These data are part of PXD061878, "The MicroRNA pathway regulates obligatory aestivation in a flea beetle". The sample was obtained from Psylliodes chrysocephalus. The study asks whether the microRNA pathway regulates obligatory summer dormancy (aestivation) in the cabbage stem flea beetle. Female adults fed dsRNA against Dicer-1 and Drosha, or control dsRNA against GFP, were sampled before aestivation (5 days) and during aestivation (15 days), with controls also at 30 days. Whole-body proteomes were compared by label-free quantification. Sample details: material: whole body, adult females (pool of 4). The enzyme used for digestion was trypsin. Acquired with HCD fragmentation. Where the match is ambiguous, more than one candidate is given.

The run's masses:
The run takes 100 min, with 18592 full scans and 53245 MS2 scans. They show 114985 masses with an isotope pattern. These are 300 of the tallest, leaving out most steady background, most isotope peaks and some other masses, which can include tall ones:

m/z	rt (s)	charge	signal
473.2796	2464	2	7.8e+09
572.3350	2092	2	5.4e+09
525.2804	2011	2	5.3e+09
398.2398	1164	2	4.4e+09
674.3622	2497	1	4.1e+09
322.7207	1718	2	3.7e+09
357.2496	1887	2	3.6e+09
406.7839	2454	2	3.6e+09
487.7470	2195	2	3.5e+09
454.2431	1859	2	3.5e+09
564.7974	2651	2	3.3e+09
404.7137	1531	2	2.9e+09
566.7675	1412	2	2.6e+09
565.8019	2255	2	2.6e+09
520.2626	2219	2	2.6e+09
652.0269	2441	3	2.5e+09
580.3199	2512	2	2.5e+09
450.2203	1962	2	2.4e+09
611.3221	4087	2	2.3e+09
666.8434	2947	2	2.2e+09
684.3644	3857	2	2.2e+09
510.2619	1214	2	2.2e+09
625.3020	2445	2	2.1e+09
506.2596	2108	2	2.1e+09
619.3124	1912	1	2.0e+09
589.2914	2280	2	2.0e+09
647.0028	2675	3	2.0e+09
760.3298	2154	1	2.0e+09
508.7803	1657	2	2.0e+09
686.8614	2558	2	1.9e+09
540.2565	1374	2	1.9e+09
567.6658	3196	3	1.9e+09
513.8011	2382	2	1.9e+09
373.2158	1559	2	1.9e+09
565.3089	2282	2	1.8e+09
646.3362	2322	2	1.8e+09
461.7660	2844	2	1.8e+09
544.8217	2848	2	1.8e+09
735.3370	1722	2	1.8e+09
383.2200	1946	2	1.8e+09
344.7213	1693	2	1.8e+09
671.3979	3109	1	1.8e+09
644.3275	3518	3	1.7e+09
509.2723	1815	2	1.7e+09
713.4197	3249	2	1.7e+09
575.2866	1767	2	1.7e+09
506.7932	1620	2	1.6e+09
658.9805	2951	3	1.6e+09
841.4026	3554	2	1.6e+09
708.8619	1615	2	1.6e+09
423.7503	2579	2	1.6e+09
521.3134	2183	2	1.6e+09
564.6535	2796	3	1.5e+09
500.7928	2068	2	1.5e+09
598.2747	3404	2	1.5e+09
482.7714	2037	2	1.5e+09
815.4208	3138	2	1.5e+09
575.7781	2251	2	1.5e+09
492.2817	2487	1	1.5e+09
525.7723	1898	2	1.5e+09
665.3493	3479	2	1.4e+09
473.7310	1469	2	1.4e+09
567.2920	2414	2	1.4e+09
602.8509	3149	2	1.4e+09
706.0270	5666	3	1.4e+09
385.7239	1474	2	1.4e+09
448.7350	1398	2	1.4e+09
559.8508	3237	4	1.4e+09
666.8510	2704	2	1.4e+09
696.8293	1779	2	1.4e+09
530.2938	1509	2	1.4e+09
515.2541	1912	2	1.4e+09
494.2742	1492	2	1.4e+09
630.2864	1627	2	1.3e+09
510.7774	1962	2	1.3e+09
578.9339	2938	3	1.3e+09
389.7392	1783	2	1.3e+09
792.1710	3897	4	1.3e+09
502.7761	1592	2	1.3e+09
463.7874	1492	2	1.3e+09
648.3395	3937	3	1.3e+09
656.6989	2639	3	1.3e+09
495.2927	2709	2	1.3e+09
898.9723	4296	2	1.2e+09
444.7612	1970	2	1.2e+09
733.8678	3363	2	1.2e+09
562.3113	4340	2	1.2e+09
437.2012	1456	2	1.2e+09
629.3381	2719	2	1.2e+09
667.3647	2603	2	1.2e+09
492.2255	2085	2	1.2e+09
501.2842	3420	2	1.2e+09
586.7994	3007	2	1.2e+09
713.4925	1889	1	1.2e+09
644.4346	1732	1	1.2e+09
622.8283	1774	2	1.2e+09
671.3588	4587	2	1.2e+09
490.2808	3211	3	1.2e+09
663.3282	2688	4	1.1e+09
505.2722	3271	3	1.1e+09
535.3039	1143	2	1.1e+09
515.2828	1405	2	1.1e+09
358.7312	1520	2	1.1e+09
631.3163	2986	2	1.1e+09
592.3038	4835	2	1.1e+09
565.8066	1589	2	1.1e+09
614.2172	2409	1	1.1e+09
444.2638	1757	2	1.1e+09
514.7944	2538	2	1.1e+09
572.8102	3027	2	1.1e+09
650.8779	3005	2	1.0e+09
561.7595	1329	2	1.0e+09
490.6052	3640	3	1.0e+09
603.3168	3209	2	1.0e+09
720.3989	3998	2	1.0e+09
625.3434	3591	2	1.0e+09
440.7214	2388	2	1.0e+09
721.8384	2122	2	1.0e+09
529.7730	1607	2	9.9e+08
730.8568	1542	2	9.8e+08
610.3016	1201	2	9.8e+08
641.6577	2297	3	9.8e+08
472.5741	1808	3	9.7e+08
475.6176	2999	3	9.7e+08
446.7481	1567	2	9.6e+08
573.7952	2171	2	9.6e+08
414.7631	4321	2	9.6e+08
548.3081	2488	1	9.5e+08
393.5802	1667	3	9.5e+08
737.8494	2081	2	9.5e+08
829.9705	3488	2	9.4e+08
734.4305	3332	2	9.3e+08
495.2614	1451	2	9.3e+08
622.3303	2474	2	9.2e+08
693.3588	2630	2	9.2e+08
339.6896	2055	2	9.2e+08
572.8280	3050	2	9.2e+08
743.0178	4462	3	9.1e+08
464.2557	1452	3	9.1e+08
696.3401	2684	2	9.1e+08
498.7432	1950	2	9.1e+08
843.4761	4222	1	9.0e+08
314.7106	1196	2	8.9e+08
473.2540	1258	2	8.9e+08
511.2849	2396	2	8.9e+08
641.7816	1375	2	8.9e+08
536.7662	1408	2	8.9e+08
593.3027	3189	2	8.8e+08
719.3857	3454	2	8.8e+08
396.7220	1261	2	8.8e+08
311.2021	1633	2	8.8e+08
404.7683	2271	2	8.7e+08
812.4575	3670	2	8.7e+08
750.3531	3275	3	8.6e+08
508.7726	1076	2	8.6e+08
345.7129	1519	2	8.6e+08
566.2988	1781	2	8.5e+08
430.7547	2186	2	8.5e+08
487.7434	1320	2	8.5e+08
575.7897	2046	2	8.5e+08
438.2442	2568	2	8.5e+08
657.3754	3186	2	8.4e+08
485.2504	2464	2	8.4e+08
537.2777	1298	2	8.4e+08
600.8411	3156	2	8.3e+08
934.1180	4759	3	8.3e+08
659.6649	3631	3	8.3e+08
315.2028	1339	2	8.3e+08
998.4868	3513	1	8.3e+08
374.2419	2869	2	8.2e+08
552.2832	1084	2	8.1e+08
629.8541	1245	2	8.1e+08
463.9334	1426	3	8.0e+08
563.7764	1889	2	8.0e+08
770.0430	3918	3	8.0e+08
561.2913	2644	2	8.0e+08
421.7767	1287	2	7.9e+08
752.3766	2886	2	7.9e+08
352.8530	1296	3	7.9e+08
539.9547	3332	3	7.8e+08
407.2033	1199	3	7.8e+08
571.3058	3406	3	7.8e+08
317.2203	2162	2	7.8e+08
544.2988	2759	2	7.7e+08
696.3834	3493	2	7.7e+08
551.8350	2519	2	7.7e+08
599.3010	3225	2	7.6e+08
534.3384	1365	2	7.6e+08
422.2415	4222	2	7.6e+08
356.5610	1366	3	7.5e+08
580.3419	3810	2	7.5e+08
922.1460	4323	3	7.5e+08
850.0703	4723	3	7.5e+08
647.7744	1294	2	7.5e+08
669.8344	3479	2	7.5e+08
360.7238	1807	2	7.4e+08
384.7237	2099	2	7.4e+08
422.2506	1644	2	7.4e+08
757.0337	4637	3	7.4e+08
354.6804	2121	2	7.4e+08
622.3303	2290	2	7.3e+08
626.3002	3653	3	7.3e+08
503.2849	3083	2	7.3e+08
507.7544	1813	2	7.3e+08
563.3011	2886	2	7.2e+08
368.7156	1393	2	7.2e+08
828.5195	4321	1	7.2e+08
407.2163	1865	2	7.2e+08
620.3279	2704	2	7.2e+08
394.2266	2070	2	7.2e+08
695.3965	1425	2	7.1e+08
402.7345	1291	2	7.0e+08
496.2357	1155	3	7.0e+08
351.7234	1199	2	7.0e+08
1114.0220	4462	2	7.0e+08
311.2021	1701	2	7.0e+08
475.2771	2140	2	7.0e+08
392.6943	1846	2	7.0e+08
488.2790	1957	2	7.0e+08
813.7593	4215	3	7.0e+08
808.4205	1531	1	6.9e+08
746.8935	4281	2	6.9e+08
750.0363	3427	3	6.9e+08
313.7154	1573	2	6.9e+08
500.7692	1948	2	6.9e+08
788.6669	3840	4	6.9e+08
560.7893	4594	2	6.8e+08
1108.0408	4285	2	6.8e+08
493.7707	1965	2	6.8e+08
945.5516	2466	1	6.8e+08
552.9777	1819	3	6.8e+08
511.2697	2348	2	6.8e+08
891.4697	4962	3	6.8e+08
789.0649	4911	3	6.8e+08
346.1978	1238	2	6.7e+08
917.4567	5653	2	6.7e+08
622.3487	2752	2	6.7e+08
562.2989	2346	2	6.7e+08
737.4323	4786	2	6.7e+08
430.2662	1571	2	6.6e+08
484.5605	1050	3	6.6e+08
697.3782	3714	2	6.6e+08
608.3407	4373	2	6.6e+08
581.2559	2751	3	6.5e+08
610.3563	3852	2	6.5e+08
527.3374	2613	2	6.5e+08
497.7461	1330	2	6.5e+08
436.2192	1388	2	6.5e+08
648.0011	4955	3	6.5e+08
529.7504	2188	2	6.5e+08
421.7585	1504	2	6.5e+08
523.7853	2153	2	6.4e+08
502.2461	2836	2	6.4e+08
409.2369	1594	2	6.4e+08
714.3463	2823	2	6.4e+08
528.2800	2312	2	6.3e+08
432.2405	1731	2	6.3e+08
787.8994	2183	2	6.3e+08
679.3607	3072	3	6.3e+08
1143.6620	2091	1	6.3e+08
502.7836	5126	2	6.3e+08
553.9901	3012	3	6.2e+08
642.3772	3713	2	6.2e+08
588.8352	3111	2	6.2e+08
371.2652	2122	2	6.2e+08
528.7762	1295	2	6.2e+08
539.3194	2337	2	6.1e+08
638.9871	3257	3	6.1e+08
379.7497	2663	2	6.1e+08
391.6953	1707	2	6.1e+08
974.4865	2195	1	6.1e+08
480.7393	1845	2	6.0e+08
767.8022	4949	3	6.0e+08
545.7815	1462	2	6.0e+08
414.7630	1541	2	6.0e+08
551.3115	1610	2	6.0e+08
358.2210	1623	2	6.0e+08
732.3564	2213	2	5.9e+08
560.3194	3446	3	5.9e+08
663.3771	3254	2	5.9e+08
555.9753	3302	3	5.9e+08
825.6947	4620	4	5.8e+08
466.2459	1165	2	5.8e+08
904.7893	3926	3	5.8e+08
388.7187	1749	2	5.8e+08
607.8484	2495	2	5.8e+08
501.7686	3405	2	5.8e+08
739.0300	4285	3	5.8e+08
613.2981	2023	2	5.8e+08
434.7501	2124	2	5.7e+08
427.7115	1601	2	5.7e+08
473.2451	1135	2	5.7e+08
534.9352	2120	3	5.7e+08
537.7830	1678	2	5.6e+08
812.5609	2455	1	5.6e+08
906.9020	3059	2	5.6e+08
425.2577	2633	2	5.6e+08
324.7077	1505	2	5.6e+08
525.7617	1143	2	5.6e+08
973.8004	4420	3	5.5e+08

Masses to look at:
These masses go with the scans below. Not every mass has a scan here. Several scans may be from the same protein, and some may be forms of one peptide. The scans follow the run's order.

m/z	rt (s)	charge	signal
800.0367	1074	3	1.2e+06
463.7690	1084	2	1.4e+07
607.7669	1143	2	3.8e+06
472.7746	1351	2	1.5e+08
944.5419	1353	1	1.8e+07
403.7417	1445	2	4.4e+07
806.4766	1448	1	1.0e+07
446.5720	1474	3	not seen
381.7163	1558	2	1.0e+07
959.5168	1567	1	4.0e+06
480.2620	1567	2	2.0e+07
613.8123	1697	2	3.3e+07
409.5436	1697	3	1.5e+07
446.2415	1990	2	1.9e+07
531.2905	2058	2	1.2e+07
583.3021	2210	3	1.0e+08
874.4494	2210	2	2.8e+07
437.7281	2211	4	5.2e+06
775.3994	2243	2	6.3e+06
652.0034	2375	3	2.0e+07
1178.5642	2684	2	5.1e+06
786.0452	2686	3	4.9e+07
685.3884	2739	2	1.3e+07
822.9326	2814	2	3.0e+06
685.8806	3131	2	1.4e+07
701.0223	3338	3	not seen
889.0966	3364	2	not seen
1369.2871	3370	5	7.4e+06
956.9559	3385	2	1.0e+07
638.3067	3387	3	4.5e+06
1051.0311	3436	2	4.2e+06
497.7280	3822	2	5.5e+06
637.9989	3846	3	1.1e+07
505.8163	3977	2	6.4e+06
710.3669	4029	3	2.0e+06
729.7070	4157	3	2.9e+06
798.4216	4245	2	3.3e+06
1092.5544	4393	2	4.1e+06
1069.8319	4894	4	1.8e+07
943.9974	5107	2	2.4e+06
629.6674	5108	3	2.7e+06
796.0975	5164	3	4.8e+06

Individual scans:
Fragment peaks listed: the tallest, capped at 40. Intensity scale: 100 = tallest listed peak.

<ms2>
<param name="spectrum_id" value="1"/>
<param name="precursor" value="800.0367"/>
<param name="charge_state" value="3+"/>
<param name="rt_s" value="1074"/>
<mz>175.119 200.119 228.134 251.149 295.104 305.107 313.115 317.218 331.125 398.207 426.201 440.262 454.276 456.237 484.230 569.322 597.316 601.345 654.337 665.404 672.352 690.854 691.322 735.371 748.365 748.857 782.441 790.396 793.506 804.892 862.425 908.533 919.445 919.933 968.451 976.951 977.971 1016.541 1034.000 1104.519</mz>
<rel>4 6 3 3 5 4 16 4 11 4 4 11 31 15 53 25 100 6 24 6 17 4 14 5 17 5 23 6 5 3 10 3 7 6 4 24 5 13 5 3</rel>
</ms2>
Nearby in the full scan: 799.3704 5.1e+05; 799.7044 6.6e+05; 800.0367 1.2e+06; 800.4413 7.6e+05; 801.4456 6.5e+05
Matches:
1. ESNLDDNLDENNDDKPKPAPR at M+2 (prob. 80%)
2. ESNLDDN(deam)LDENNDDKPKPAPR at M+1 (prob. 20%)
From: IST1 homolog (PSYICH_LOCUS7386, A0A9P0GAC5)
Fragment matches for the first candidate:
175.119,y1
313.115,b3-H2O
331.125,b3
426.201,b4-H2O
440.262,y4
665.404,y6
690.854,y12²⁺
748.365,y13²⁺
793.506,y7
804.892,y14²⁺
908.533,y8
919.445,y16²⁺
968.451,y17-NH3²⁺
976.951,y17²⁺

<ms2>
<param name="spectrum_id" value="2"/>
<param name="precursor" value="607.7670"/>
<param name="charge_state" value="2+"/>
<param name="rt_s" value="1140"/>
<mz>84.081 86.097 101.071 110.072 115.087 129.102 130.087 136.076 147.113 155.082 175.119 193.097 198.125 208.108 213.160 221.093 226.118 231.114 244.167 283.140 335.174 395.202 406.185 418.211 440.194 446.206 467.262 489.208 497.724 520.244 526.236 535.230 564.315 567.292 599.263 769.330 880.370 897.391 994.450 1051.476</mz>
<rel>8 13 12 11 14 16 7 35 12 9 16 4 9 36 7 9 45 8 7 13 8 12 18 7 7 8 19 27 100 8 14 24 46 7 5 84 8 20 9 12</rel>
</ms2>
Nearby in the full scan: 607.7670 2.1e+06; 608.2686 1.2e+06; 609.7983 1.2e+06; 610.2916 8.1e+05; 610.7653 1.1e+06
Matches:
1. YGPQYAEAC(cam)R (prob. 99%)
From: IST1 homolog (PSYICH_LOCUS7386, A0A9P0GAC5)
Fragment matches:
101.071,immonium Q
136.076,immonium Y
155.082,internal GP
175.119,y1
193.097,a2
198.125,internal PQ-CO
221.093,b2
226.118,internal PQ
283.140,internal GPQ
406.185,y3
418.211,a4
440.194,y7-H2O²⁺
446.206,b4
489.208,y8-NH3²⁺
497.724,y8²⁺
526.236,y9²⁺
535.230,y4
599.263,precursor-NH3²⁺
769.330,y6
897.391,y7
994.450,y8
1051.476,y9

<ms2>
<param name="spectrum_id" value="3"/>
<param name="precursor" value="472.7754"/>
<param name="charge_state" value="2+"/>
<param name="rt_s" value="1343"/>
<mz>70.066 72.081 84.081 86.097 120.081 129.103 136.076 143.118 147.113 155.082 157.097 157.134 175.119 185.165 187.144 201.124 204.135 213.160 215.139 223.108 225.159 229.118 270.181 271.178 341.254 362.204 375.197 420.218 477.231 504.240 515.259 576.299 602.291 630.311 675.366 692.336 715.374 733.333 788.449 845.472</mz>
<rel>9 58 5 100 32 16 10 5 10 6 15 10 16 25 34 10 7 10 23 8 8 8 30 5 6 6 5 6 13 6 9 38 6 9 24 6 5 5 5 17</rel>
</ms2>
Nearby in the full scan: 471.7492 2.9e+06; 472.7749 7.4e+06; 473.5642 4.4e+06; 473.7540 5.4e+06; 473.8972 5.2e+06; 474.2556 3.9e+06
Matches:
1. VGLVVDQSK (prob. 99%)
From: Uncharacterized protein (PSYICH_LOCUS75, A0A9P0G6J4)
Fragment matches:
72.081,immonium V
84.081,immonium K-NH3
86.097,immonium L/I
129.103,a2
147.113,y1
157.097,b2
185.165,internal LV-CO
213.160,internal LV
270.181,b3
362.204,y3
477.231,y4
576.299,y5
675.366,y6
788.449,y7
845.472,y8

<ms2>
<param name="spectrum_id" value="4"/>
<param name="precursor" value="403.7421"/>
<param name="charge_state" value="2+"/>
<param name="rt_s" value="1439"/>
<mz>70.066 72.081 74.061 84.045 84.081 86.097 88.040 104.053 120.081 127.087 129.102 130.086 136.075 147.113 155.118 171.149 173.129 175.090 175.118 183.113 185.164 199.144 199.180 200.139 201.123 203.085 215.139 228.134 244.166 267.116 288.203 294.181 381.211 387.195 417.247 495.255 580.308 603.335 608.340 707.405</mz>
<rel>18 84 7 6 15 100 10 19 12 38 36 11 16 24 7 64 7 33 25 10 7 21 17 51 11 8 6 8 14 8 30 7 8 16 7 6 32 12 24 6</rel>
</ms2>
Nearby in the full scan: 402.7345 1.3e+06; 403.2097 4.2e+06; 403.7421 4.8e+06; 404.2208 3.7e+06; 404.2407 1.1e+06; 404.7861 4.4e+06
Matches:
1. VVINSFK (prob. 95%)
From: Methylosome subunit pICln (PSYICH_LOCUS1337, A0A9P0CI06)
Fragment matches:
72.081,immonium V
84.081,immonium K-NH3
86.097,immonium L/I
120.081,immonium F
129.102,y1-H2O
130.086,y1-NH3
147.113,y1
171.149,a2
199.144,b2
200.139,internal IN-CO
228.134,internal IN
294.181,y2
381.211,y3
495.255,y4
608.340,y5
707.405,y6

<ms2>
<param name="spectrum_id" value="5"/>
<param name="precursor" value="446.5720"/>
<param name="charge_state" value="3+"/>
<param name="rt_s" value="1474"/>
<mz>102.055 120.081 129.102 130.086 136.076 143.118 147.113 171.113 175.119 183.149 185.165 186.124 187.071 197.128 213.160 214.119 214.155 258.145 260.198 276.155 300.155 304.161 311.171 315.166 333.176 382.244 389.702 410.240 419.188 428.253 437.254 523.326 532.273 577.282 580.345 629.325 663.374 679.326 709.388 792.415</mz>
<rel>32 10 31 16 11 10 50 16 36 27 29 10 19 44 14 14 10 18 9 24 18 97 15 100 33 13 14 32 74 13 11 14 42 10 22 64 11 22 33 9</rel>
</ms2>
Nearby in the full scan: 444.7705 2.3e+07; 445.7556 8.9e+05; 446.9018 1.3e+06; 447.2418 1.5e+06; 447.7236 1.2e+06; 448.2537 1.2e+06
Matches: unknown

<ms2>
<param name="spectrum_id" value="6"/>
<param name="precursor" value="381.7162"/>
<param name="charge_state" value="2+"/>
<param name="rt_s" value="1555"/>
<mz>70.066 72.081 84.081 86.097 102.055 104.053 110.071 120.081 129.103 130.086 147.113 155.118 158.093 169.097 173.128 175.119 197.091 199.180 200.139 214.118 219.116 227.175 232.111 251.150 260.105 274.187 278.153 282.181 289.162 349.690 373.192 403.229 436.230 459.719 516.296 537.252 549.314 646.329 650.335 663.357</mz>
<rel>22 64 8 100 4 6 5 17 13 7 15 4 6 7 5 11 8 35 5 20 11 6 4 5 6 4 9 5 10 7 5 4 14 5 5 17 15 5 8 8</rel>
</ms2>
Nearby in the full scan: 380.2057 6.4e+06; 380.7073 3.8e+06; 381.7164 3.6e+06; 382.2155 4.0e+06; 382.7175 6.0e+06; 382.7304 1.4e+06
Matches: unidentified

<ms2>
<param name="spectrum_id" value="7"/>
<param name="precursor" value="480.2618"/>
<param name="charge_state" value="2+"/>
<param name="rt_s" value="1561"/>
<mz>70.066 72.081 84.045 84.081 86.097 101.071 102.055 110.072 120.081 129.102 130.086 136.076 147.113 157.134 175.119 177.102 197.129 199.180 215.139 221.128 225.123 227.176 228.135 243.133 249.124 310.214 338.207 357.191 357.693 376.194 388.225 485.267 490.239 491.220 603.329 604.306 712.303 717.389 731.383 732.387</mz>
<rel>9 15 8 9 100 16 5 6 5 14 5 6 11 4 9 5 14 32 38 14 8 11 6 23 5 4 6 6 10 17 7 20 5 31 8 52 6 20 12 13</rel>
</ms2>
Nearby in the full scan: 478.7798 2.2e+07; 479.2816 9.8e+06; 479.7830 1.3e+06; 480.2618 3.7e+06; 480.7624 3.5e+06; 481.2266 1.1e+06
Matches:
1. ELILDNSR (prob. 99%)
From: Acidic leucine-rich nuclear phosphoprotein 32 family member A (PSYICH_LOCUS9993, A0A9P0CW94)
Fragment matches:
84.045,immonium E-H2O
86.097,immonium L/I
102.055,a1
175.119,y1
199.180,internal LI-CO
215.139,a2
225.123,b2-H2O
227.176,internal LI
243.133,b2
338.207,b3-H2O
376.194,y3
491.220,y4
604.306,y5
717.389,y6

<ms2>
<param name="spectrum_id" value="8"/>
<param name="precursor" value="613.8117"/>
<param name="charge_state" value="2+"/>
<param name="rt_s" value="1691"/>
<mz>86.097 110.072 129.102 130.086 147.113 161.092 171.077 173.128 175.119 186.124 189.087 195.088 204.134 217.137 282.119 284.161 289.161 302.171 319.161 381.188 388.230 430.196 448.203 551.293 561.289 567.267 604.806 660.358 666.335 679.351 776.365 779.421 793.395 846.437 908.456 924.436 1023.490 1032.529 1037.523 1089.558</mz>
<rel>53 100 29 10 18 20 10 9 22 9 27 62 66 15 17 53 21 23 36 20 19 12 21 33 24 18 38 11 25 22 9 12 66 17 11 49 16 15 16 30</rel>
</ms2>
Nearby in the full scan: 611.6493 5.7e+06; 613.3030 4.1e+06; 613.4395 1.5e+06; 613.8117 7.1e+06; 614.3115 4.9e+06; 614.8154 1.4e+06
Matches:
1. HGSVWVLEDGK (prob. 99%)
From: Uncharacterized protein (PSYICH_LOCUS13008, A0A9P0GJU6)
Fragment matches:
86.097,immonium L/I
110.072,immonium H
129.102,y1-H2O
130.086,y1-NH3
147.113,y1
186.124,y2-H2O
195.088,b2
204.134,y2
282.119,b3
319.161,y3
381.188,b4
430.196,y4-H2O
448.203,y4
561.289,y5
567.267,b5
604.806,precursor-H2O²⁺
660.358,y6
666.335,b6
779.421,b7
846.437,y7
908.456,b8
1023.490,b9
1032.529,y9
1089.558,y10

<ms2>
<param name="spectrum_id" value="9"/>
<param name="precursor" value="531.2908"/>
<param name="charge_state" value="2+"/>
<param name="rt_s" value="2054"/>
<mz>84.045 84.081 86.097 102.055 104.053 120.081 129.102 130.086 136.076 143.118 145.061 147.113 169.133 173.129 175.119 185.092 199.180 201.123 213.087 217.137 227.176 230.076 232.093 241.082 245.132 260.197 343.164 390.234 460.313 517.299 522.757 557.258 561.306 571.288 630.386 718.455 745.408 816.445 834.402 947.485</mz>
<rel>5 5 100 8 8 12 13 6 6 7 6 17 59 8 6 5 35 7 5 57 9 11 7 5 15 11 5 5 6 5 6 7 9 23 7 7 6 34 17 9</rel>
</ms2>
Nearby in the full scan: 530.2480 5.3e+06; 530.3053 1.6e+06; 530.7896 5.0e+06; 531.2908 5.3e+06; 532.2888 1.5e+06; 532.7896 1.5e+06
Matches:
1. LMADIQEIK at M+1 (prob. 99%)
From: IST1 homolog (PSYICH_LOCUS7386, A0A9P0GAC5)
Fragment matches:
84.045,immonium E-H2O
84.081,immonium K-NH3
86.097,immonium L/I
102.055,immonium E
104.053,immonium M
129.102,y1-H2O
130.086,y1-NH3
147.113,y1
217.137,a2
245.132,b2
260.197,y2
517.299,y4
630.386,y5
745.408,y6
816.445,y7
947.485,y8

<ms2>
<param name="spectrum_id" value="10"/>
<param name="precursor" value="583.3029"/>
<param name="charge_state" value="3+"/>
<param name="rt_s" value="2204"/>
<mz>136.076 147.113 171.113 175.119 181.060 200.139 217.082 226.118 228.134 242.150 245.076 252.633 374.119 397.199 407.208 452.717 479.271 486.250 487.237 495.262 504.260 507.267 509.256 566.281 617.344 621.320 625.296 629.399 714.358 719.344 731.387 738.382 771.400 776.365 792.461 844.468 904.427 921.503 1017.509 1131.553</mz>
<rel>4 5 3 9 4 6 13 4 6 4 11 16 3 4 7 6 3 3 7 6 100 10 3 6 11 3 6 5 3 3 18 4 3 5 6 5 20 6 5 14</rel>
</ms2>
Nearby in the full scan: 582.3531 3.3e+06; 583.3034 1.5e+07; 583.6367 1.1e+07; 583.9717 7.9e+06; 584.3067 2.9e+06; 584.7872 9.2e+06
Matches:
1. AGLQHPN(deam)GQLNIPTMR (prob. 95%)
From: Uncharacterized protein (PSYICH_LOCUS75, A0A9P0G6J4)
Fragment matches:
171.113,internal GL
175.119,y1
200.139,internal LN-CO
228.134,internal LN
242.150,b3
252.633,y4²⁺
407.208,y3
452.717,b9²⁺
479.271,a5
486.250,y4-H2O
487.237,y4-NH3
504.260,y4
507.267,b5
509.256,b10²⁺
566.281,b11²⁺
617.344,y5
621.320,y11²⁺
625.296,internal PN(deam)GQLN
714.358,y6-NH3
719.344,b7
731.387,y6
776.365,b8
844.468,y7
904.427,b9
1017.509,b10
1131.553,b11

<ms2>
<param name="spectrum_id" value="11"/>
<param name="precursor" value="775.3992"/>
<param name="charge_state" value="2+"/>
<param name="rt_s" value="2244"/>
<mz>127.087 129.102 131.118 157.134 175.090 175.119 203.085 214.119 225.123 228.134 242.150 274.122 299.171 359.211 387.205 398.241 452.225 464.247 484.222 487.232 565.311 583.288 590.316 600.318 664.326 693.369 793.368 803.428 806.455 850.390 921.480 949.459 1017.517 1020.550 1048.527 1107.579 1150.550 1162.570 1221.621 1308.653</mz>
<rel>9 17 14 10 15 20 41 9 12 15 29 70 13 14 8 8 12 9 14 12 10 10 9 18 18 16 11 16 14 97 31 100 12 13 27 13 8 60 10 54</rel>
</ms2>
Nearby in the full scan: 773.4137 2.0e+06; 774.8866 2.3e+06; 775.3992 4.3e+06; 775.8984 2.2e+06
Matches:
1. IQSNSVDIQINYR (prob. 99%)
From: Methylosome subunit pICln (PSYICH_LOCUS1337, A0A9P0CI06)
Fragment matches:
175.119,y1
225.123,b2-NH3
242.150,b2
452.225,y3
565.311,y4
693.369,y5
806.455,y6
921.480,y7
1020.550,y8
1107.579,y9
1221.621,y10
1308.653,y11

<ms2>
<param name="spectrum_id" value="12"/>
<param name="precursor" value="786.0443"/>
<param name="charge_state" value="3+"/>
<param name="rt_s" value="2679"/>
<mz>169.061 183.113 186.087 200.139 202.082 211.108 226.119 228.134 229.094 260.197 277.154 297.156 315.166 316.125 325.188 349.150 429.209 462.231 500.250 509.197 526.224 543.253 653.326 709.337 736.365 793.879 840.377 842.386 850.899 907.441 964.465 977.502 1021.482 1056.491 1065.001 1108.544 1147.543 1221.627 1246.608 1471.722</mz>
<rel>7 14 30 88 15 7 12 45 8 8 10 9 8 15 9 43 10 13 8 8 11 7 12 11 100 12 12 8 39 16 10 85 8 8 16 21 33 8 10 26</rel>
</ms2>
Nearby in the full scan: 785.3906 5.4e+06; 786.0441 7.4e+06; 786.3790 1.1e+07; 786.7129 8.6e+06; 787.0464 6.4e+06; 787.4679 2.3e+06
Matches:
1. NLSNNINDPQVGIHMSC(cam)MAIK (prob. 99%)
From: Uncharacterized protein (PSYICH_LOCUS75, A0A9P0G6J4)
Fragment matches:
200.139,a2
202.082,internal SN
211.108,b2-NH3
226.119,internal PQ
228.134,b2
229.094,internal NN
260.197,y2
297.156,b3-H2O
315.166,b3
316.125,internal SNN
325.188,internal PQV
429.209,b4
526.224,b5-NH3
543.253,b5
709.337,y6
736.365,y13²⁺
793.879,y14²⁺
840.377,y7
842.386,y15-NH3²⁺
850.899,y15²⁺
907.441,y16²⁺
964.465,y17²⁺
1021.482,y18²⁺
1056.491,y19-NH3²⁺
1065.001,y19²⁺
1147.543,y10
1246.608,y11
1471.722,y13
Probably co-isolated: GQYLMPNIGYGSAAK/2 at m/z 785.39, with b2 186.087, b3 349.150, b4 462.231, y7 653.326, y10 977.502, y11 1108.544, y12 1221.627

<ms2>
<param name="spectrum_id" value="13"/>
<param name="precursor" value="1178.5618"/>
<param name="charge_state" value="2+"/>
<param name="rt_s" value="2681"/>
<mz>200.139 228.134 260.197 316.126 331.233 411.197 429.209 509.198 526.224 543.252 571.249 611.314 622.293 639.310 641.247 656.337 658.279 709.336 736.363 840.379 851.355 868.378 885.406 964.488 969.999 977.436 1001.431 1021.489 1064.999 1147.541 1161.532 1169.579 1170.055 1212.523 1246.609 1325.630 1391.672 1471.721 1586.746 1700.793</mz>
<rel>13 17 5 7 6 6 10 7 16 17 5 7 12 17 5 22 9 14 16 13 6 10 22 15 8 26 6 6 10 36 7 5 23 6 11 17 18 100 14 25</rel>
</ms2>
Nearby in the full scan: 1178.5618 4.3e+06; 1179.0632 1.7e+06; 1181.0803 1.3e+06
The same neutral mass as scan 12, at another charge and at about the same time. Recurring here: scan 12's y6, y7, y10, y11, y13, y13²⁺, y18²⁺ and y19²⁺.
Matches:
1. NLSNNINDPQVGIHMSC(cam)MAIK (prob. 99%)
From: Uncharacterized protein (PSYICH_LOCUS75, A0A9P0G6J4)
Fragment matches:
200.139,a2
228.134,b2
260.197,y2
316.126,internal SNN
331.233,y3
411.197,b4-H2O
429.209,b4
526.224,b5-NH3
543.252,b5
639.310,b6-NH3
656.337,b6
709.336,y6
736.363,y13²⁺
840.379,y7
868.378,b8-NH3
885.406,b8
977.436,y8
1021.489,y18²⁺
1064.999,y19²⁺
1147.541,y10
1170.055,precursor-NH3²⁺
1246.609,y11
1471.721,y13
1586.746,y14
1700.793,y15

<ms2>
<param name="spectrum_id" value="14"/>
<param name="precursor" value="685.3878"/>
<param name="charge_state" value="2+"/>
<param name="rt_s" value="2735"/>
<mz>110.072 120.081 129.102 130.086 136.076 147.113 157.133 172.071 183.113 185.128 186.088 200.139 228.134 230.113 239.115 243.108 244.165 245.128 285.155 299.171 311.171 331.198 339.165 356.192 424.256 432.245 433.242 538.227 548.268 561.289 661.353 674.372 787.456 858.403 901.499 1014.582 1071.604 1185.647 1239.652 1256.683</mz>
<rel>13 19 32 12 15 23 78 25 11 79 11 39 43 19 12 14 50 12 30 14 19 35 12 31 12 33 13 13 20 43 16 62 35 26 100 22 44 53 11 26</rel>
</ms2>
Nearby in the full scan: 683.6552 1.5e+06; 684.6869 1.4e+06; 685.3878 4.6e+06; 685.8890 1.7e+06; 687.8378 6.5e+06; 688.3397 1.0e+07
Matches:
1. IANGLNLLETSPK (prob. 99%)
From: Acidic leucine-rich nuclear phosphoprotein 32 family member A (PSYICH_LOCUS9993, A0A9P0CW94)
Fragment matches:
129.102,y1-H2O
130.086,y1-NH3
147.113,y1
157.133,a2
172.071,internal NG
185.128,b2
186.088,internal AN
200.139,internal LN-CO
228.134,internal LN
243.108,internal ANG
244.165,y2
285.155,internal NGL
299.171,b3
331.198,y3
339.165,b4-NH3
356.192,b4
432.245,y4
561.289,y5
674.372,y6
787.456,y7
901.499,y8
1014.582,y9
1071.604,y10
1185.647,y11
1239.652,y12-NH3
1256.683,y12

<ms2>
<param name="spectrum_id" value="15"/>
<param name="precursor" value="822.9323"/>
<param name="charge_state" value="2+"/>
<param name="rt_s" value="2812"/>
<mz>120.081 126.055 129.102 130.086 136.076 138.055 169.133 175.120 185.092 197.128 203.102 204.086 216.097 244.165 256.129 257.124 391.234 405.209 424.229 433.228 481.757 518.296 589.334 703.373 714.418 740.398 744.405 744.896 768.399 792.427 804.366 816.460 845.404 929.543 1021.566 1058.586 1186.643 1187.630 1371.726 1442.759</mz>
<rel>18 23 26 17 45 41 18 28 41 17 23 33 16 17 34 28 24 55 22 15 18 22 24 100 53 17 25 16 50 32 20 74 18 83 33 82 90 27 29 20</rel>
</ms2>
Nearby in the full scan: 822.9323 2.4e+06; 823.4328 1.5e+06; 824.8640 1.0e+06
Matches:
1. TTAGQQELINAITER (prob. 99%)
From: Apoptosis inhibitor 5 (PSYICH_LOCUS1230, A0A9P0CBN5)
Fragment matches:
175.120,y1
185.092,b2-H2O
203.102,b2
256.129,b3-H2O
257.124,internal QQ
405.209,y3
518.296,y4
589.334,y5
703.373,y6
816.460,y7
929.543,y8
1058.586,y9
1186.643,y10
1371.726,y12
1442.759,y13

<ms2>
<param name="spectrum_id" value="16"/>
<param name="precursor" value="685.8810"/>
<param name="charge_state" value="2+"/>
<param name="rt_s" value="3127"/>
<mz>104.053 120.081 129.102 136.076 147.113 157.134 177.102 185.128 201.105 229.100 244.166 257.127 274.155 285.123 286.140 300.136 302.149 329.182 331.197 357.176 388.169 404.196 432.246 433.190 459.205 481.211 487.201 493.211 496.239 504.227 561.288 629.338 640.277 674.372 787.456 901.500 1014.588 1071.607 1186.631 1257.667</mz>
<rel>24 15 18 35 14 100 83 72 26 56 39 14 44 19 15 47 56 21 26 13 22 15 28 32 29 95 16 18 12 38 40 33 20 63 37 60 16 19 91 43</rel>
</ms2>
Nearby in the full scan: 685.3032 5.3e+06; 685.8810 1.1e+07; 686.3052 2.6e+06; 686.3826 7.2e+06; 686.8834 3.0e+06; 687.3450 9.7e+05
Compared with scan 14, this peptide measures about 0.99 Da heavier. Shared peaks include that scan's y3, y4, y5, y6, y7, y8, y9 and y10. Moved by the same mass: that scan's b4 to 357.176, y11 to 1186.631, y12 to 1257.667.
Matches:
1. IAN(deam)GLNLLETSPK (prob. 99%)
From: Acidic leucine-rich nuclear phosphoprotein 32 family member A (PSYICH_LOCUS9993, A0A9P0CW94)
Fragment matches:
129.102,y1-H2O
147.113,y1
157.134,a2
185.128,b2
244.166,y2
286.140,internal N(deam)GL
329.182,a4
331.197,y3
357.176,b4
432.246,y4
561.288,y5
629.338,y12²⁺
674.372,y6
787.456,y7
901.500,y8
1014.588,y9
1071.607,y10
1186.631,y11
1257.667,y12

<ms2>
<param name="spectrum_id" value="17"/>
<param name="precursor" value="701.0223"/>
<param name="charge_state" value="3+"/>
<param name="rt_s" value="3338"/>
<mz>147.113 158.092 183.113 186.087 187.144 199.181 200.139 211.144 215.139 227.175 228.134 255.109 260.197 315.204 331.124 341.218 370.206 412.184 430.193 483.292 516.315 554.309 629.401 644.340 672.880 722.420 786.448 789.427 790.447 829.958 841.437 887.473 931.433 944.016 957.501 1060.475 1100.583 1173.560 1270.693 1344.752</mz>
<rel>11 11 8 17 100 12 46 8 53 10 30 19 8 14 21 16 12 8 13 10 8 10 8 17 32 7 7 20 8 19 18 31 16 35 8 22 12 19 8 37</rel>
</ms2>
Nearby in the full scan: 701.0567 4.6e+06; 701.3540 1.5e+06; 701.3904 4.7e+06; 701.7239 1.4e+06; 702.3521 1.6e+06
Matches:
1. NASFPDAQGIFATVQGVNHK (prob. 90%)
From: 3'(2'),5'-bisphosphate nucleotidase 1 (PSYICH_LOCUS13808, A0A9P0D2V0)
Fragment matches:
147.113,y1
158.092,a2
186.087,b2
255.109,b3-H2O
554.309,y5
841.437,y16²⁺
1100.583,y10
1270.693,y12

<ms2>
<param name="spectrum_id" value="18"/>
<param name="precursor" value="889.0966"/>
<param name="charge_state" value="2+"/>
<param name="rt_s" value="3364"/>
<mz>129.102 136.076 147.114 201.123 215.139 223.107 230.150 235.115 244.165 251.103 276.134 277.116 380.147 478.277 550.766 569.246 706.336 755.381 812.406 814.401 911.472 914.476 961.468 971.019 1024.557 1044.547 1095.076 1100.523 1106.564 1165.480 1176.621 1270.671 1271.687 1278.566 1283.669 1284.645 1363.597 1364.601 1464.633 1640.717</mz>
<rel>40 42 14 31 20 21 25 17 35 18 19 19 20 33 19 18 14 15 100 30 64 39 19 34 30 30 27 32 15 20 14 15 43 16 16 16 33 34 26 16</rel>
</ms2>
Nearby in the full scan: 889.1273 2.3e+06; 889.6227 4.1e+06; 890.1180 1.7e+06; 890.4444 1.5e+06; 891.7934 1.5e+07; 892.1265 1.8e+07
Matches: none found

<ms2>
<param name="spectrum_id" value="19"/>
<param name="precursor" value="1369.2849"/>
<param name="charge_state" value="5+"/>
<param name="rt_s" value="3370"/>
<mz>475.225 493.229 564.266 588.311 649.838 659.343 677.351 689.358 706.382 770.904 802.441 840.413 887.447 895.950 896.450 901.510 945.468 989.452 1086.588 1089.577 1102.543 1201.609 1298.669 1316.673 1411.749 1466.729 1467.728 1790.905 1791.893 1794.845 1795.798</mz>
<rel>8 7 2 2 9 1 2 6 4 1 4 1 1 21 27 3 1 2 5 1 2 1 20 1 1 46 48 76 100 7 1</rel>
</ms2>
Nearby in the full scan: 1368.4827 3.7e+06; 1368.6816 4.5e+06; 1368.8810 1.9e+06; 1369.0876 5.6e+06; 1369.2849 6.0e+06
Matches: unassigned

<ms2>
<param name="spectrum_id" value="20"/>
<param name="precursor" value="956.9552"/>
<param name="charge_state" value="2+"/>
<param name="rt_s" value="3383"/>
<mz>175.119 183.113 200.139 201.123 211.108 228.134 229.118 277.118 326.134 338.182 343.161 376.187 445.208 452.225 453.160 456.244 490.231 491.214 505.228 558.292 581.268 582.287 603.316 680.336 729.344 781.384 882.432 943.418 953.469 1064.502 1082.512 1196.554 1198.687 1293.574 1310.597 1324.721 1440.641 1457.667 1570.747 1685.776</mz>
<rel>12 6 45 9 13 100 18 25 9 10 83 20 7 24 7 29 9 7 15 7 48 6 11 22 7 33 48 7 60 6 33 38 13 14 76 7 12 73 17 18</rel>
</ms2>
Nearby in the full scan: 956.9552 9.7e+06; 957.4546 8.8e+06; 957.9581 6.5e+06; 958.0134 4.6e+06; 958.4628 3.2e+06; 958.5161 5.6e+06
Matches:
1. NLDLFNNEATTVENYR (prob. 99%)
From: Acidic leucine-rich nuclear phosphoprotein 32 family member A (PSYICH_LOCUS9993, A0A9P0CW94)
Fragment matches:
175.119,y1
183.113,internal TV-H2O
200.139,a2
201.123,internal TV
211.108,b2-NH3
228.134,b2
229.118,internal LD
326.134,b3-NH3
338.182,y2
343.161,b3
376.187,internal DLF
452.225,y3
456.244,b4
490.231,internal DLFN
581.268,y4
603.316,b5
680.336,y5
781.384,y6
882.432,y7
943.418,b8-NH3
953.469,y8
1064.502,y9-H2O
1082.512,y9
1196.554,y10
1293.574,y11-NH3
1310.597,y11
1440.641,y12-NH3
1457.667,y12
1570.747,y13
1685.776,y14

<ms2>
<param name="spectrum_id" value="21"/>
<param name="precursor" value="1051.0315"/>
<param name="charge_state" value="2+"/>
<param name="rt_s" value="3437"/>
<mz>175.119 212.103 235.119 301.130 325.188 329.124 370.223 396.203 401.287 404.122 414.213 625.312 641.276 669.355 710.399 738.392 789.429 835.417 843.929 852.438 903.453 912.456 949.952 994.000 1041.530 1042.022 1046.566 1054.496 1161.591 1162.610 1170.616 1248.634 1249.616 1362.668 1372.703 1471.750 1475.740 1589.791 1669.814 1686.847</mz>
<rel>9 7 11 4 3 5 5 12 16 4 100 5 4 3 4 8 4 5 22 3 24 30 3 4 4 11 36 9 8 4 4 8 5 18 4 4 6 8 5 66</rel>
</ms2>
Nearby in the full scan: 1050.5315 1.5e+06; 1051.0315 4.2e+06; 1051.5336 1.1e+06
Matches:
1. C(cam)DGAIIVTTPQQVSIEDVR (prob. 60%)
From: Cytosolic Fe-S cluster assembly factor NUBP2 homolog (PSYICH_LOCUS12642, A0A9P0GFZ9), if the peptide is right
Fragment matches:
175.119,y1
404.122,b4
1042.022,precursor-H2O²⁺
1170.616,y10
1372.703,y12
1471.750,y13

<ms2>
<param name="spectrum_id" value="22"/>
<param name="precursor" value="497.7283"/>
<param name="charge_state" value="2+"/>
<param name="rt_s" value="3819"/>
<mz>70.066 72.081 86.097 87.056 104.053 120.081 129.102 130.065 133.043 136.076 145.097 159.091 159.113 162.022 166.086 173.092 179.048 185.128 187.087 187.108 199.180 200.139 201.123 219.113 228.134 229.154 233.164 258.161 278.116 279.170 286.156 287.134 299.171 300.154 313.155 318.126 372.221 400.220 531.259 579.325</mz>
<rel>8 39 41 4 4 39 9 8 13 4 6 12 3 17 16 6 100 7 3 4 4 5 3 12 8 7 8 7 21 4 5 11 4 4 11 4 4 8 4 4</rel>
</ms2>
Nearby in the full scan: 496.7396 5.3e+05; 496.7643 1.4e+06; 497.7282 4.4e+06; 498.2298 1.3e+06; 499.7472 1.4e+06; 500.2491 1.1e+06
Matches:
1. TANLMWVC(cam) (prob. 99%)
From: Uncharacterized protein (PSYICH_LOCUS75, A0A9P0G6J4)
Fragment matches:
72.081,immonium V
86.097,immonium L/I
87.056,immonium N
104.053,immonium M
133.043,immonium C(cam)
145.097,a2
159.091,immonium W
173.092,b2
179.048,y1
200.139,internal NL-CO
228.134,internal NL
258.161,internal WV-CO
278.116,y2
286.156,internal WV
287.134,b3
299.171,internal ANL
318.126,internal MW
372.221,a4
400.220,b4
531.259,b5

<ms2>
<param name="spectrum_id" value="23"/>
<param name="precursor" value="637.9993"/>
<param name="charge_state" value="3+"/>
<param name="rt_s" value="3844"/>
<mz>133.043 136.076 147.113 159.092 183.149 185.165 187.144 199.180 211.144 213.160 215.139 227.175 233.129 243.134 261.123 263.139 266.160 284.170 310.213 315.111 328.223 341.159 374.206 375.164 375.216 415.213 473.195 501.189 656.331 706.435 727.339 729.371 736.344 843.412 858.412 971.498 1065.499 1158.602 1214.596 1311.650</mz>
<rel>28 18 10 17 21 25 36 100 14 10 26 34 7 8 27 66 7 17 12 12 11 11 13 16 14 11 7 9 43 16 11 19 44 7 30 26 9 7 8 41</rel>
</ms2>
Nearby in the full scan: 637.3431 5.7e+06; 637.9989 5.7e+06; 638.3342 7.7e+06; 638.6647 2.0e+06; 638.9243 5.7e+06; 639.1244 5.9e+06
Matches:
1. LITIC(cam)PGWIESNIMHK (prob. 99%)
From: Uncharacterized protein (PSYICH_LOCUS13008, A0A9P0GJU6)
Fragment matches:
133.043,immonium C(cam)
147.113,y1
159.092,immonium W
187.144,internal IT-CO
199.180,a2
215.139,internal IT
227.175,b2
243.134,internal IE
266.160,y2-H2O
284.170,y2
310.213,b3-H2O
315.111,internal C(cam)PG
328.223,b3
341.159,internal PGW
415.213,y3
501.189,internal C(cam)PGW
656.331,y11²⁺
727.339,y12-H2O²⁺
729.371,y6
736.344,y12²⁺
843.412,y14²⁺
858.412,y7
971.498,y8
1214.596,y10
1311.650,y11

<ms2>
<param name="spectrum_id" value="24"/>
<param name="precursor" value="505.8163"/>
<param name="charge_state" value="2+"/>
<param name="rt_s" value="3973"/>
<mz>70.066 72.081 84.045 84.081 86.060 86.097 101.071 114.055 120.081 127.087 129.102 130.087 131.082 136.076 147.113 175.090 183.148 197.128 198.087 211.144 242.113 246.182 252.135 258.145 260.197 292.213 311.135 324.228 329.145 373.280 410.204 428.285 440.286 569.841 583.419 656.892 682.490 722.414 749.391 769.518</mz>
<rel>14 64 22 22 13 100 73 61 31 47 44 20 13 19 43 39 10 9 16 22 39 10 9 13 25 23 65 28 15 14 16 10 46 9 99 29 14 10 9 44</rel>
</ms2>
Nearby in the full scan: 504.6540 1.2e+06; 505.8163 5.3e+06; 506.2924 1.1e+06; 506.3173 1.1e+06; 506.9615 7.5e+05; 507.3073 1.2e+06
Matches:
1. (ac)-AQSVPLILK (prob. 99%)
From: 3'(2'),5'-bisphosphate nucleotidase 1 (PSYICH_LOCUS13808, A0A9P0D2V0)
Fragment matches:
70.066,immonium P
72.081,immonium V
84.045,immonium Q-NH3
84.081,immonium K-NH3
86.060,a1
86.097,immonium L/I
101.071,immonium Q
114.055,b1
129.102,y1-H2O
130.087,y1-NH3
147.113,y1
183.148,internal PL-CO
197.128,internal VP
211.144,internal PL
242.113,b2
260.197,y2
292.213,y5²⁺
311.135,b3-H2O
324.228,internal PLI
329.145,b3
373.280,y3
410.204,b4-H2O
440.286,y8-H2O²⁺
583.419,y5
682.490,y6
769.518,y7

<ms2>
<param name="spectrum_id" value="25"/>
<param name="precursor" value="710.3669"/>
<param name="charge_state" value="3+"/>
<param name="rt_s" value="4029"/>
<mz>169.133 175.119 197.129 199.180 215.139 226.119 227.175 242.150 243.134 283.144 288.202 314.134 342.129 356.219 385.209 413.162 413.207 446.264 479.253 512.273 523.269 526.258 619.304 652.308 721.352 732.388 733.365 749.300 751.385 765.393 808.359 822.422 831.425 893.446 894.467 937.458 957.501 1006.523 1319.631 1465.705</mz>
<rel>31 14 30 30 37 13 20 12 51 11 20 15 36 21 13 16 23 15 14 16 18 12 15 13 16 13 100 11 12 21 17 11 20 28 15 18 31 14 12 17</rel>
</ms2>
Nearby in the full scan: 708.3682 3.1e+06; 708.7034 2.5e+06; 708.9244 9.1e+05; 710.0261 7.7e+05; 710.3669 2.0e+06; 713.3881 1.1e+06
Matches:
1. ILPVPC(cam)DTFQPQISEDLR at M+1 (prob. 90%)
From: Probable glycerol kinase (PSYICH_LOCUS6250, A0A9P0CNG1)
Fragment matches:
175.119,y1
199.180,a2
227.175,b2
288.202,y2
479.253,y8²⁺
619.304,y5
732.388,y6
957.501,y8

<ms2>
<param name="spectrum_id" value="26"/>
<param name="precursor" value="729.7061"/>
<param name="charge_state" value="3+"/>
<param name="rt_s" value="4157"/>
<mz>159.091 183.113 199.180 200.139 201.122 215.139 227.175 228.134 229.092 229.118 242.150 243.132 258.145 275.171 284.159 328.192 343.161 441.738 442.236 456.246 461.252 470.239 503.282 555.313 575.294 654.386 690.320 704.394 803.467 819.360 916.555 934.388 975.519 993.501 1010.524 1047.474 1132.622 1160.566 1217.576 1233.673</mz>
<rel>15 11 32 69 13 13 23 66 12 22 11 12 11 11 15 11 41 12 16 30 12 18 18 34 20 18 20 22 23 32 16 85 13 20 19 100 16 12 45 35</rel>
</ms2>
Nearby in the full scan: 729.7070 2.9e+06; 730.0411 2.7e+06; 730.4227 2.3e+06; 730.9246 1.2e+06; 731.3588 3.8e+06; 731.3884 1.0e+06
Matches:
1. NLDIVINNAGILDEDNWQK at M+3 (prob. 98%)
From: Uncharacterized protein (PSYICH_LOCUS13008, A0A9P0GJU6)
Fragment matches:
159.091,immonium W
199.180,internal IL-CO
200.139,a2
201.122,internal LD-CO
227.175,internal IL
228.134,b2
229.092,internal NN
229.118,internal LD
242.150,internal AGI
258.145,y2-NH3
275.171,y2
343.161,b3
456.246,b4
461.252,y3
555.313,b5
575.294,y4
690.320,y5
819.360,y6
934.388,y7
1047.474,y8
1160.566,y9
1217.576,y10
1233.673,b12-NH3

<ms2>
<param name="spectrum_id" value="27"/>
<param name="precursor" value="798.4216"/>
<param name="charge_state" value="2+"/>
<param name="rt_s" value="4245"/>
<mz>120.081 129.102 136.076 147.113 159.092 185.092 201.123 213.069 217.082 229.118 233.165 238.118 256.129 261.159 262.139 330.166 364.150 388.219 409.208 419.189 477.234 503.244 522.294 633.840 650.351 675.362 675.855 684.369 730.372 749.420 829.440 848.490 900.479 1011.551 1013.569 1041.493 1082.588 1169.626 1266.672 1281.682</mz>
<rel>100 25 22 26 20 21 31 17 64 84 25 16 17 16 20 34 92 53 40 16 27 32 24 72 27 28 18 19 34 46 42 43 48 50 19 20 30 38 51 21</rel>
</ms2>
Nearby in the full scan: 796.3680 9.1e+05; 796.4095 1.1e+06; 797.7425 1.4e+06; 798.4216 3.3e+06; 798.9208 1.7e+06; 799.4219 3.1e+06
Matches:
1. LDTPSAYVVQIFDK (prob. 99%)
From: Apoptosis inhibitor 5 (PSYICH_LOCUS1230, A0A9P0CBN5)
Fragment matches:
120.081,immonium F
129.102,y1-H2O
136.076,immonium Y
147.113,y1
185.092,internal PS
201.123,a2
217.082,internal DT
229.118,b2
233.165,internal IF-CO
238.118,internal PSA-H2O
256.129,internal PSA
261.159,internal IF
262.139,y2
330.166,b3
409.208,y3
522.294,y4
633.840,y11²⁺
650.351,y5
675.362,y12-H2O²⁺
675.855,y12-NH3²⁺
684.369,y12²⁺
749.420,y6
848.490,y7
1011.551,y8
1082.588,y9
1169.626,y10
1266.672,y11

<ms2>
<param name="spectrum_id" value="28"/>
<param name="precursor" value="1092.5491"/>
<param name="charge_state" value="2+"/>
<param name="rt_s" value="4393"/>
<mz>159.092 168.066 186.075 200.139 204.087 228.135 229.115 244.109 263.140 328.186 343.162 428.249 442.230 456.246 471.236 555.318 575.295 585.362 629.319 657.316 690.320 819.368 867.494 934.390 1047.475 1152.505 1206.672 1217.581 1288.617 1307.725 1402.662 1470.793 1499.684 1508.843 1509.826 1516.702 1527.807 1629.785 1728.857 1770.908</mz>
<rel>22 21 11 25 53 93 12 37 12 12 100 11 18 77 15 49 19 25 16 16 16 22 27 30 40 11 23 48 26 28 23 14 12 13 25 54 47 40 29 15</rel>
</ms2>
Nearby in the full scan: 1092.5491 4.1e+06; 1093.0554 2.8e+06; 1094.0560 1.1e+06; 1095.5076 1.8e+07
Matches:
1. NLDIVINNAGILDEDNWQK (prob. 99%)
From: Uncharacterized protein (PSYICH_LOCUS13008, A0A9P0GJU6)
Fragment matches:
159.092,immonium W
200.139,a2
228.135,b2
328.186,internal DIV
343.162,b3
428.249,a4
456.246,b4
555.318,b5
575.295,y4
690.320,y5
819.368,y6
934.390,y7
1047.475,y8
1217.581,y10
1288.617,y11
1402.662,y12
1499.684,y13-NH3
1516.702,y13
1629.785,y14
1728.857,y15

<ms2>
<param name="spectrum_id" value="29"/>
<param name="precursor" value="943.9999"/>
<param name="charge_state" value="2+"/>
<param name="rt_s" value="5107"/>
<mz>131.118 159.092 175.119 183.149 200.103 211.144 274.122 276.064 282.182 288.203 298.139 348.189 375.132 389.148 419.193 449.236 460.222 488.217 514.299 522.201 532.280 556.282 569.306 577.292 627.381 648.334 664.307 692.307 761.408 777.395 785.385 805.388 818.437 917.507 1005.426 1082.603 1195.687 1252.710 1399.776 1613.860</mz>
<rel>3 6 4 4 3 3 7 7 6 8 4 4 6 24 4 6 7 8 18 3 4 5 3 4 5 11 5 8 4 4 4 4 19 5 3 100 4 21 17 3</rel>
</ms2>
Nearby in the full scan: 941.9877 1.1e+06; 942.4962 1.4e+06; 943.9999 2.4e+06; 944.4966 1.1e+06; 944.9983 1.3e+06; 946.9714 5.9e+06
Matches:
1. LC(cam)DVFGIPMNILPEIR (prob. 99%)
From: Probable glycerol kinase (PSYICH_LOCUS6250, A0A9P0CNG1)
Fragment matches:
175.119,y1
183.149,internal IP-CO
211.144,internal IP
274.122,b2
276.064,internal C(cam)D
288.203,y2
375.132,internal C(cam)DV
389.148,b3
419.193,internal DVFG
460.222,a4
488.217,b4
514.299,y4
522.201,internal C(cam)DVF
627.381,y5
692.307,b6
777.395,a7
805.388,b7
1082.603,y9
1195.687,y10
1252.710,y11
1399.776,y12
1613.860,y14

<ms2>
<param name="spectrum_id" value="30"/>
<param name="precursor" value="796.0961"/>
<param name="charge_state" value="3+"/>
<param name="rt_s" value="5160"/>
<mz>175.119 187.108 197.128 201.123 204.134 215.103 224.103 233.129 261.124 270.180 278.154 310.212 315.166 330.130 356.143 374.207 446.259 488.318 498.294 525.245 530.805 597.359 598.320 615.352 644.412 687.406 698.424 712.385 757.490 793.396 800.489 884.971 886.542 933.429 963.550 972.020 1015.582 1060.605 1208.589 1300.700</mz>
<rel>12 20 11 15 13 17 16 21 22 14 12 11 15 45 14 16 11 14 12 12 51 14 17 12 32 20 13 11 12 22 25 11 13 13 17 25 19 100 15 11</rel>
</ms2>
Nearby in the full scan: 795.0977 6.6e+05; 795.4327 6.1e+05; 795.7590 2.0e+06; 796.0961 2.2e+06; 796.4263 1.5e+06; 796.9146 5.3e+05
Matches:
1. VGLLDVDLC(cam)GPSVPYLLQLEGK at M+1 (prob. 90%)
From: Cytosolic Fe-S cluster assembly factor NUBP2 homolog (PSYICH_LOCUS12642, A0A9P0GFZ9)
Fragment matches:
187.108,y2-NH3
197.128,internal VP
204.134,y2
215.103,internal DV
233.129,internal PY-CO
261.124,internal PY
270.180,b3
315.166,y3-H2O
330.130,internal DVD
374.207,internal PYL
446.259,y4
498.294,b5
530.805,y9²⁺
597.359,b6
615.352,internal PYLLQ
687.406,y6
712.385,b7
800.489,y7
963.550,y8
1060.605,y9
1208.589,b12-H2O

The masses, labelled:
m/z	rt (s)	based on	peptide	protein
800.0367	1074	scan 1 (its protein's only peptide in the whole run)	ESNLDDNLDENNDDKPKPAPR at M+2 (uncertain)	IST1 homolog (A0A9P0GAC5) (rests on one peptide)
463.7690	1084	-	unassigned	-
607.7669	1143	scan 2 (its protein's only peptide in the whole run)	YGPQYAEAC(cam)R	IST1 homolog (A0A9P0GAC5) (rests on one peptide)
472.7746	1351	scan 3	VGLVVDQSK	Uncharacterized protein (A0A9P0G6J4)
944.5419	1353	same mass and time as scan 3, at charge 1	VGLVVDQSK	Uncharacterized protein (A0A9P0G6J4)
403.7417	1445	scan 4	VVINSFK	Methylosome subunit pICln (A0A9P0CI06)
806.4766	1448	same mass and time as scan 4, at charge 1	VVINSFK	Methylosome subunit pICln (A0A9P0CI06)
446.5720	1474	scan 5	unassigned	-
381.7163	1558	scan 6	unassigned	-
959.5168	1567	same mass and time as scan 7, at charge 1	ELILDNSR	Acidic leucine-rich nuclear phosphoprotein 32 family member A (A0A9P0CW94)
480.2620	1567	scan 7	ELILDNSR	Acidic leucine-rich nuclear phosphoprotein 32 family member A (A0A9P0CW94)
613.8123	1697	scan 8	HGSVWVLEDGK	Uncharacterized protein (A0A9P0GJU6)
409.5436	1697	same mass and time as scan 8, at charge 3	HGSVWVLEDGK	Uncharacterized protein (A0A9P0GJU6)
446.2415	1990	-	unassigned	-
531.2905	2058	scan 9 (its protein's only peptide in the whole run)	LMADIQEIK at M+1	IST1 homolog (A0A9P0GAC5) (rests on one peptide)
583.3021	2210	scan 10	AGLQHPN(deam)GQLNIPTMR	Uncharacterized protein (A0A9P0G6J4)
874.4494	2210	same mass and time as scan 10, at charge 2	AGLQHPN(deam)GQLNIPTMR	Uncharacterized protein (A0A9P0G6J4)
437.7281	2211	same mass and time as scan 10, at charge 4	AGLQHPN(deam)GQLNIPTMR	Uncharacterized protein (A0A9P0G6J4)
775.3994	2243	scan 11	IQSNSVDIQINYR	Methylosome subunit pICln (A0A9P0CI06)
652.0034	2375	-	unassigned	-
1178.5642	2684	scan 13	NLSNNINDPQVGIHMSC(cam)MAIK	Uncharacterized protein (A0A9P0G6J4)
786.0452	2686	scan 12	NLSNNINDPQVGIHMSC(cam)MAIK	Uncharacterized protein (A0A9P0G6J4)
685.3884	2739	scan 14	IANGLNLLETSPK	Acidic leucine-rich nuclear phosphoprotein 32 family member A (A0A9P0CW94)
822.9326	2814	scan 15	TTAGQQELINAITER	Apoptosis inhibitor 5 (A0A9P0CBN5)
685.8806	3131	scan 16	IAN(deam)GLNLLETSPK	Acidic leucine-rich nuclear phosphoprotein 32 family member A (A0A9P0CW94)
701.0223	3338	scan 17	NASFPDAQGIFATVQGVNHK	3'(2'),5'-bisphosphate nucleotidase 1 (A0A9P0D2V0)
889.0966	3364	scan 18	unassigned	-
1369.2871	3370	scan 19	unassigned	-
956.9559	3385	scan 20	NLDLFNNEATTVENYR	Acidic leucine-rich nuclear phosphoprotein 32 family member A (A0A9P0CW94)
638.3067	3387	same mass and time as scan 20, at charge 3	NLDLFNNEATTVENYR	Acidic leucine-rich nuclear phosphoprotein 32 family member A (A0A9P0CW94)
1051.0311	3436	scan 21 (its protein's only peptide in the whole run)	C(cam)DGAIIVTTPQQVSIEDVR (uncertain)	Cytosolic Fe-S cluster assembly factor NUBP2 homolog (A0A9P0GFZ9), if the peptide is right (rests on one peptide)
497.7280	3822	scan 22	TANLMWVC(cam)	Uncharacterized protein (A0A9P0G6J4)
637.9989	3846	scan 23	LITIC(cam)PGWIESNIMHK	Uncharacterized protein (A0A9P0GJU6)
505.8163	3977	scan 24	(ac)-AQSVPLILK	3'(2'),5'-bisphosphate nucleotidase 1 (A0A9P0D2V0)
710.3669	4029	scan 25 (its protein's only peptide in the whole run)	ILPVPC(cam)DTFQPQISEDLR at M+1	Probable glycerol kinase (A0A9P0CNG1) (rests on one peptide)
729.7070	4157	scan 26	NLDIVINNAGILDEDNWQK at M+3	Uncharacterized protein (A0A9P0GJU6)
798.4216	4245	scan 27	LDTPSAYVVQIFDK	Apoptosis inhibitor 5 (A0A9P0CBN5)
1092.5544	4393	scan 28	NLDIVINNAGILDEDNWQK	Uncharacterized protein (A0A9P0GJU6)
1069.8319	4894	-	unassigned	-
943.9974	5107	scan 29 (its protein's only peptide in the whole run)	LC(cam)DVFGIPMNILPEIR	Probable glycerol kinase (A0A9P0CNG1) (rests on one peptide)
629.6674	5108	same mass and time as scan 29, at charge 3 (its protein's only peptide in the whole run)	LC(cam)DVFGIPMNILPEIR	Probable glycerol kinase (A0A9P0CNG1) (rests on one peptide)
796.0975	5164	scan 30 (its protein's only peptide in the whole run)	VGLLDVDLC(cam)GPSVPYLLQLEGK at M+1	Cytosolic Fe-S cluster assembly factor NUBP2 homolog (A0A9P0GFZ9) (rests on one peptide)

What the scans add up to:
- Scans 1, 2 and 9: 3 peptides of IST1 homolog (PSYICH_LOCUS7386, A0A9P0GAC5). These scans cover residues 110-118, 128-137 and 311-331 of its 380 residues.
- Scans 3, 10, 12, 13 and 22: 4 peptides of Uncharacterized protein (PSYICH_LOCUS75, A0A9P0G6J4). These scans cover residues 48-84, 87-95 and 113-120 of its 132 residues.
- Scans 4 and 11: 2 peptides of Methylosome subunit pICln (PSYICH_LOCUS1337, A0A9P0CI06). These scans cover residues 2-8 and 189-201 of its 214 residues.
- Scans 7, 14, 16 and 20: 3 peptides of Acidic leucine-rich nuclear phosphoprotein 32 family member A (PSYICH_LOCUS9993, A0A9P0CW94). These scans cover residues 19-26, 72-84 and 112-127 of its 246 residues.
- Scans 8, 23, 26 and 28: 3 peptides of Uncharacterized protein (PSYICH_LOCUS13008, A0A9P0GJU6). These scans cover residues 85-103, 180-195 and 234-244 of its 261 residues.
- Scans 15 and 27: 2 peptides of Apoptosis inhibitor 5 (PSYICH_LOCUS1230, A0A9P0CBN5). These scans cover residues 211-225 and 307-320 of its 524 residues.
- Scans 17 and 24: 2 peptides of 3'(2'),5'-bisphosphate nucleotidase 1 (PSYICH_LOCUS13808, A0A9P0D2V0). These scans cover residues 2-10 and 291-310 of its 326 residues.
- Scans 25 and 29: 2 peptides of Probable glycerol kinase (PSYICH_LOCUS6250, A0A9P0CNG1). These scans cover residues 375-390 and 634-651 of its 723 residues.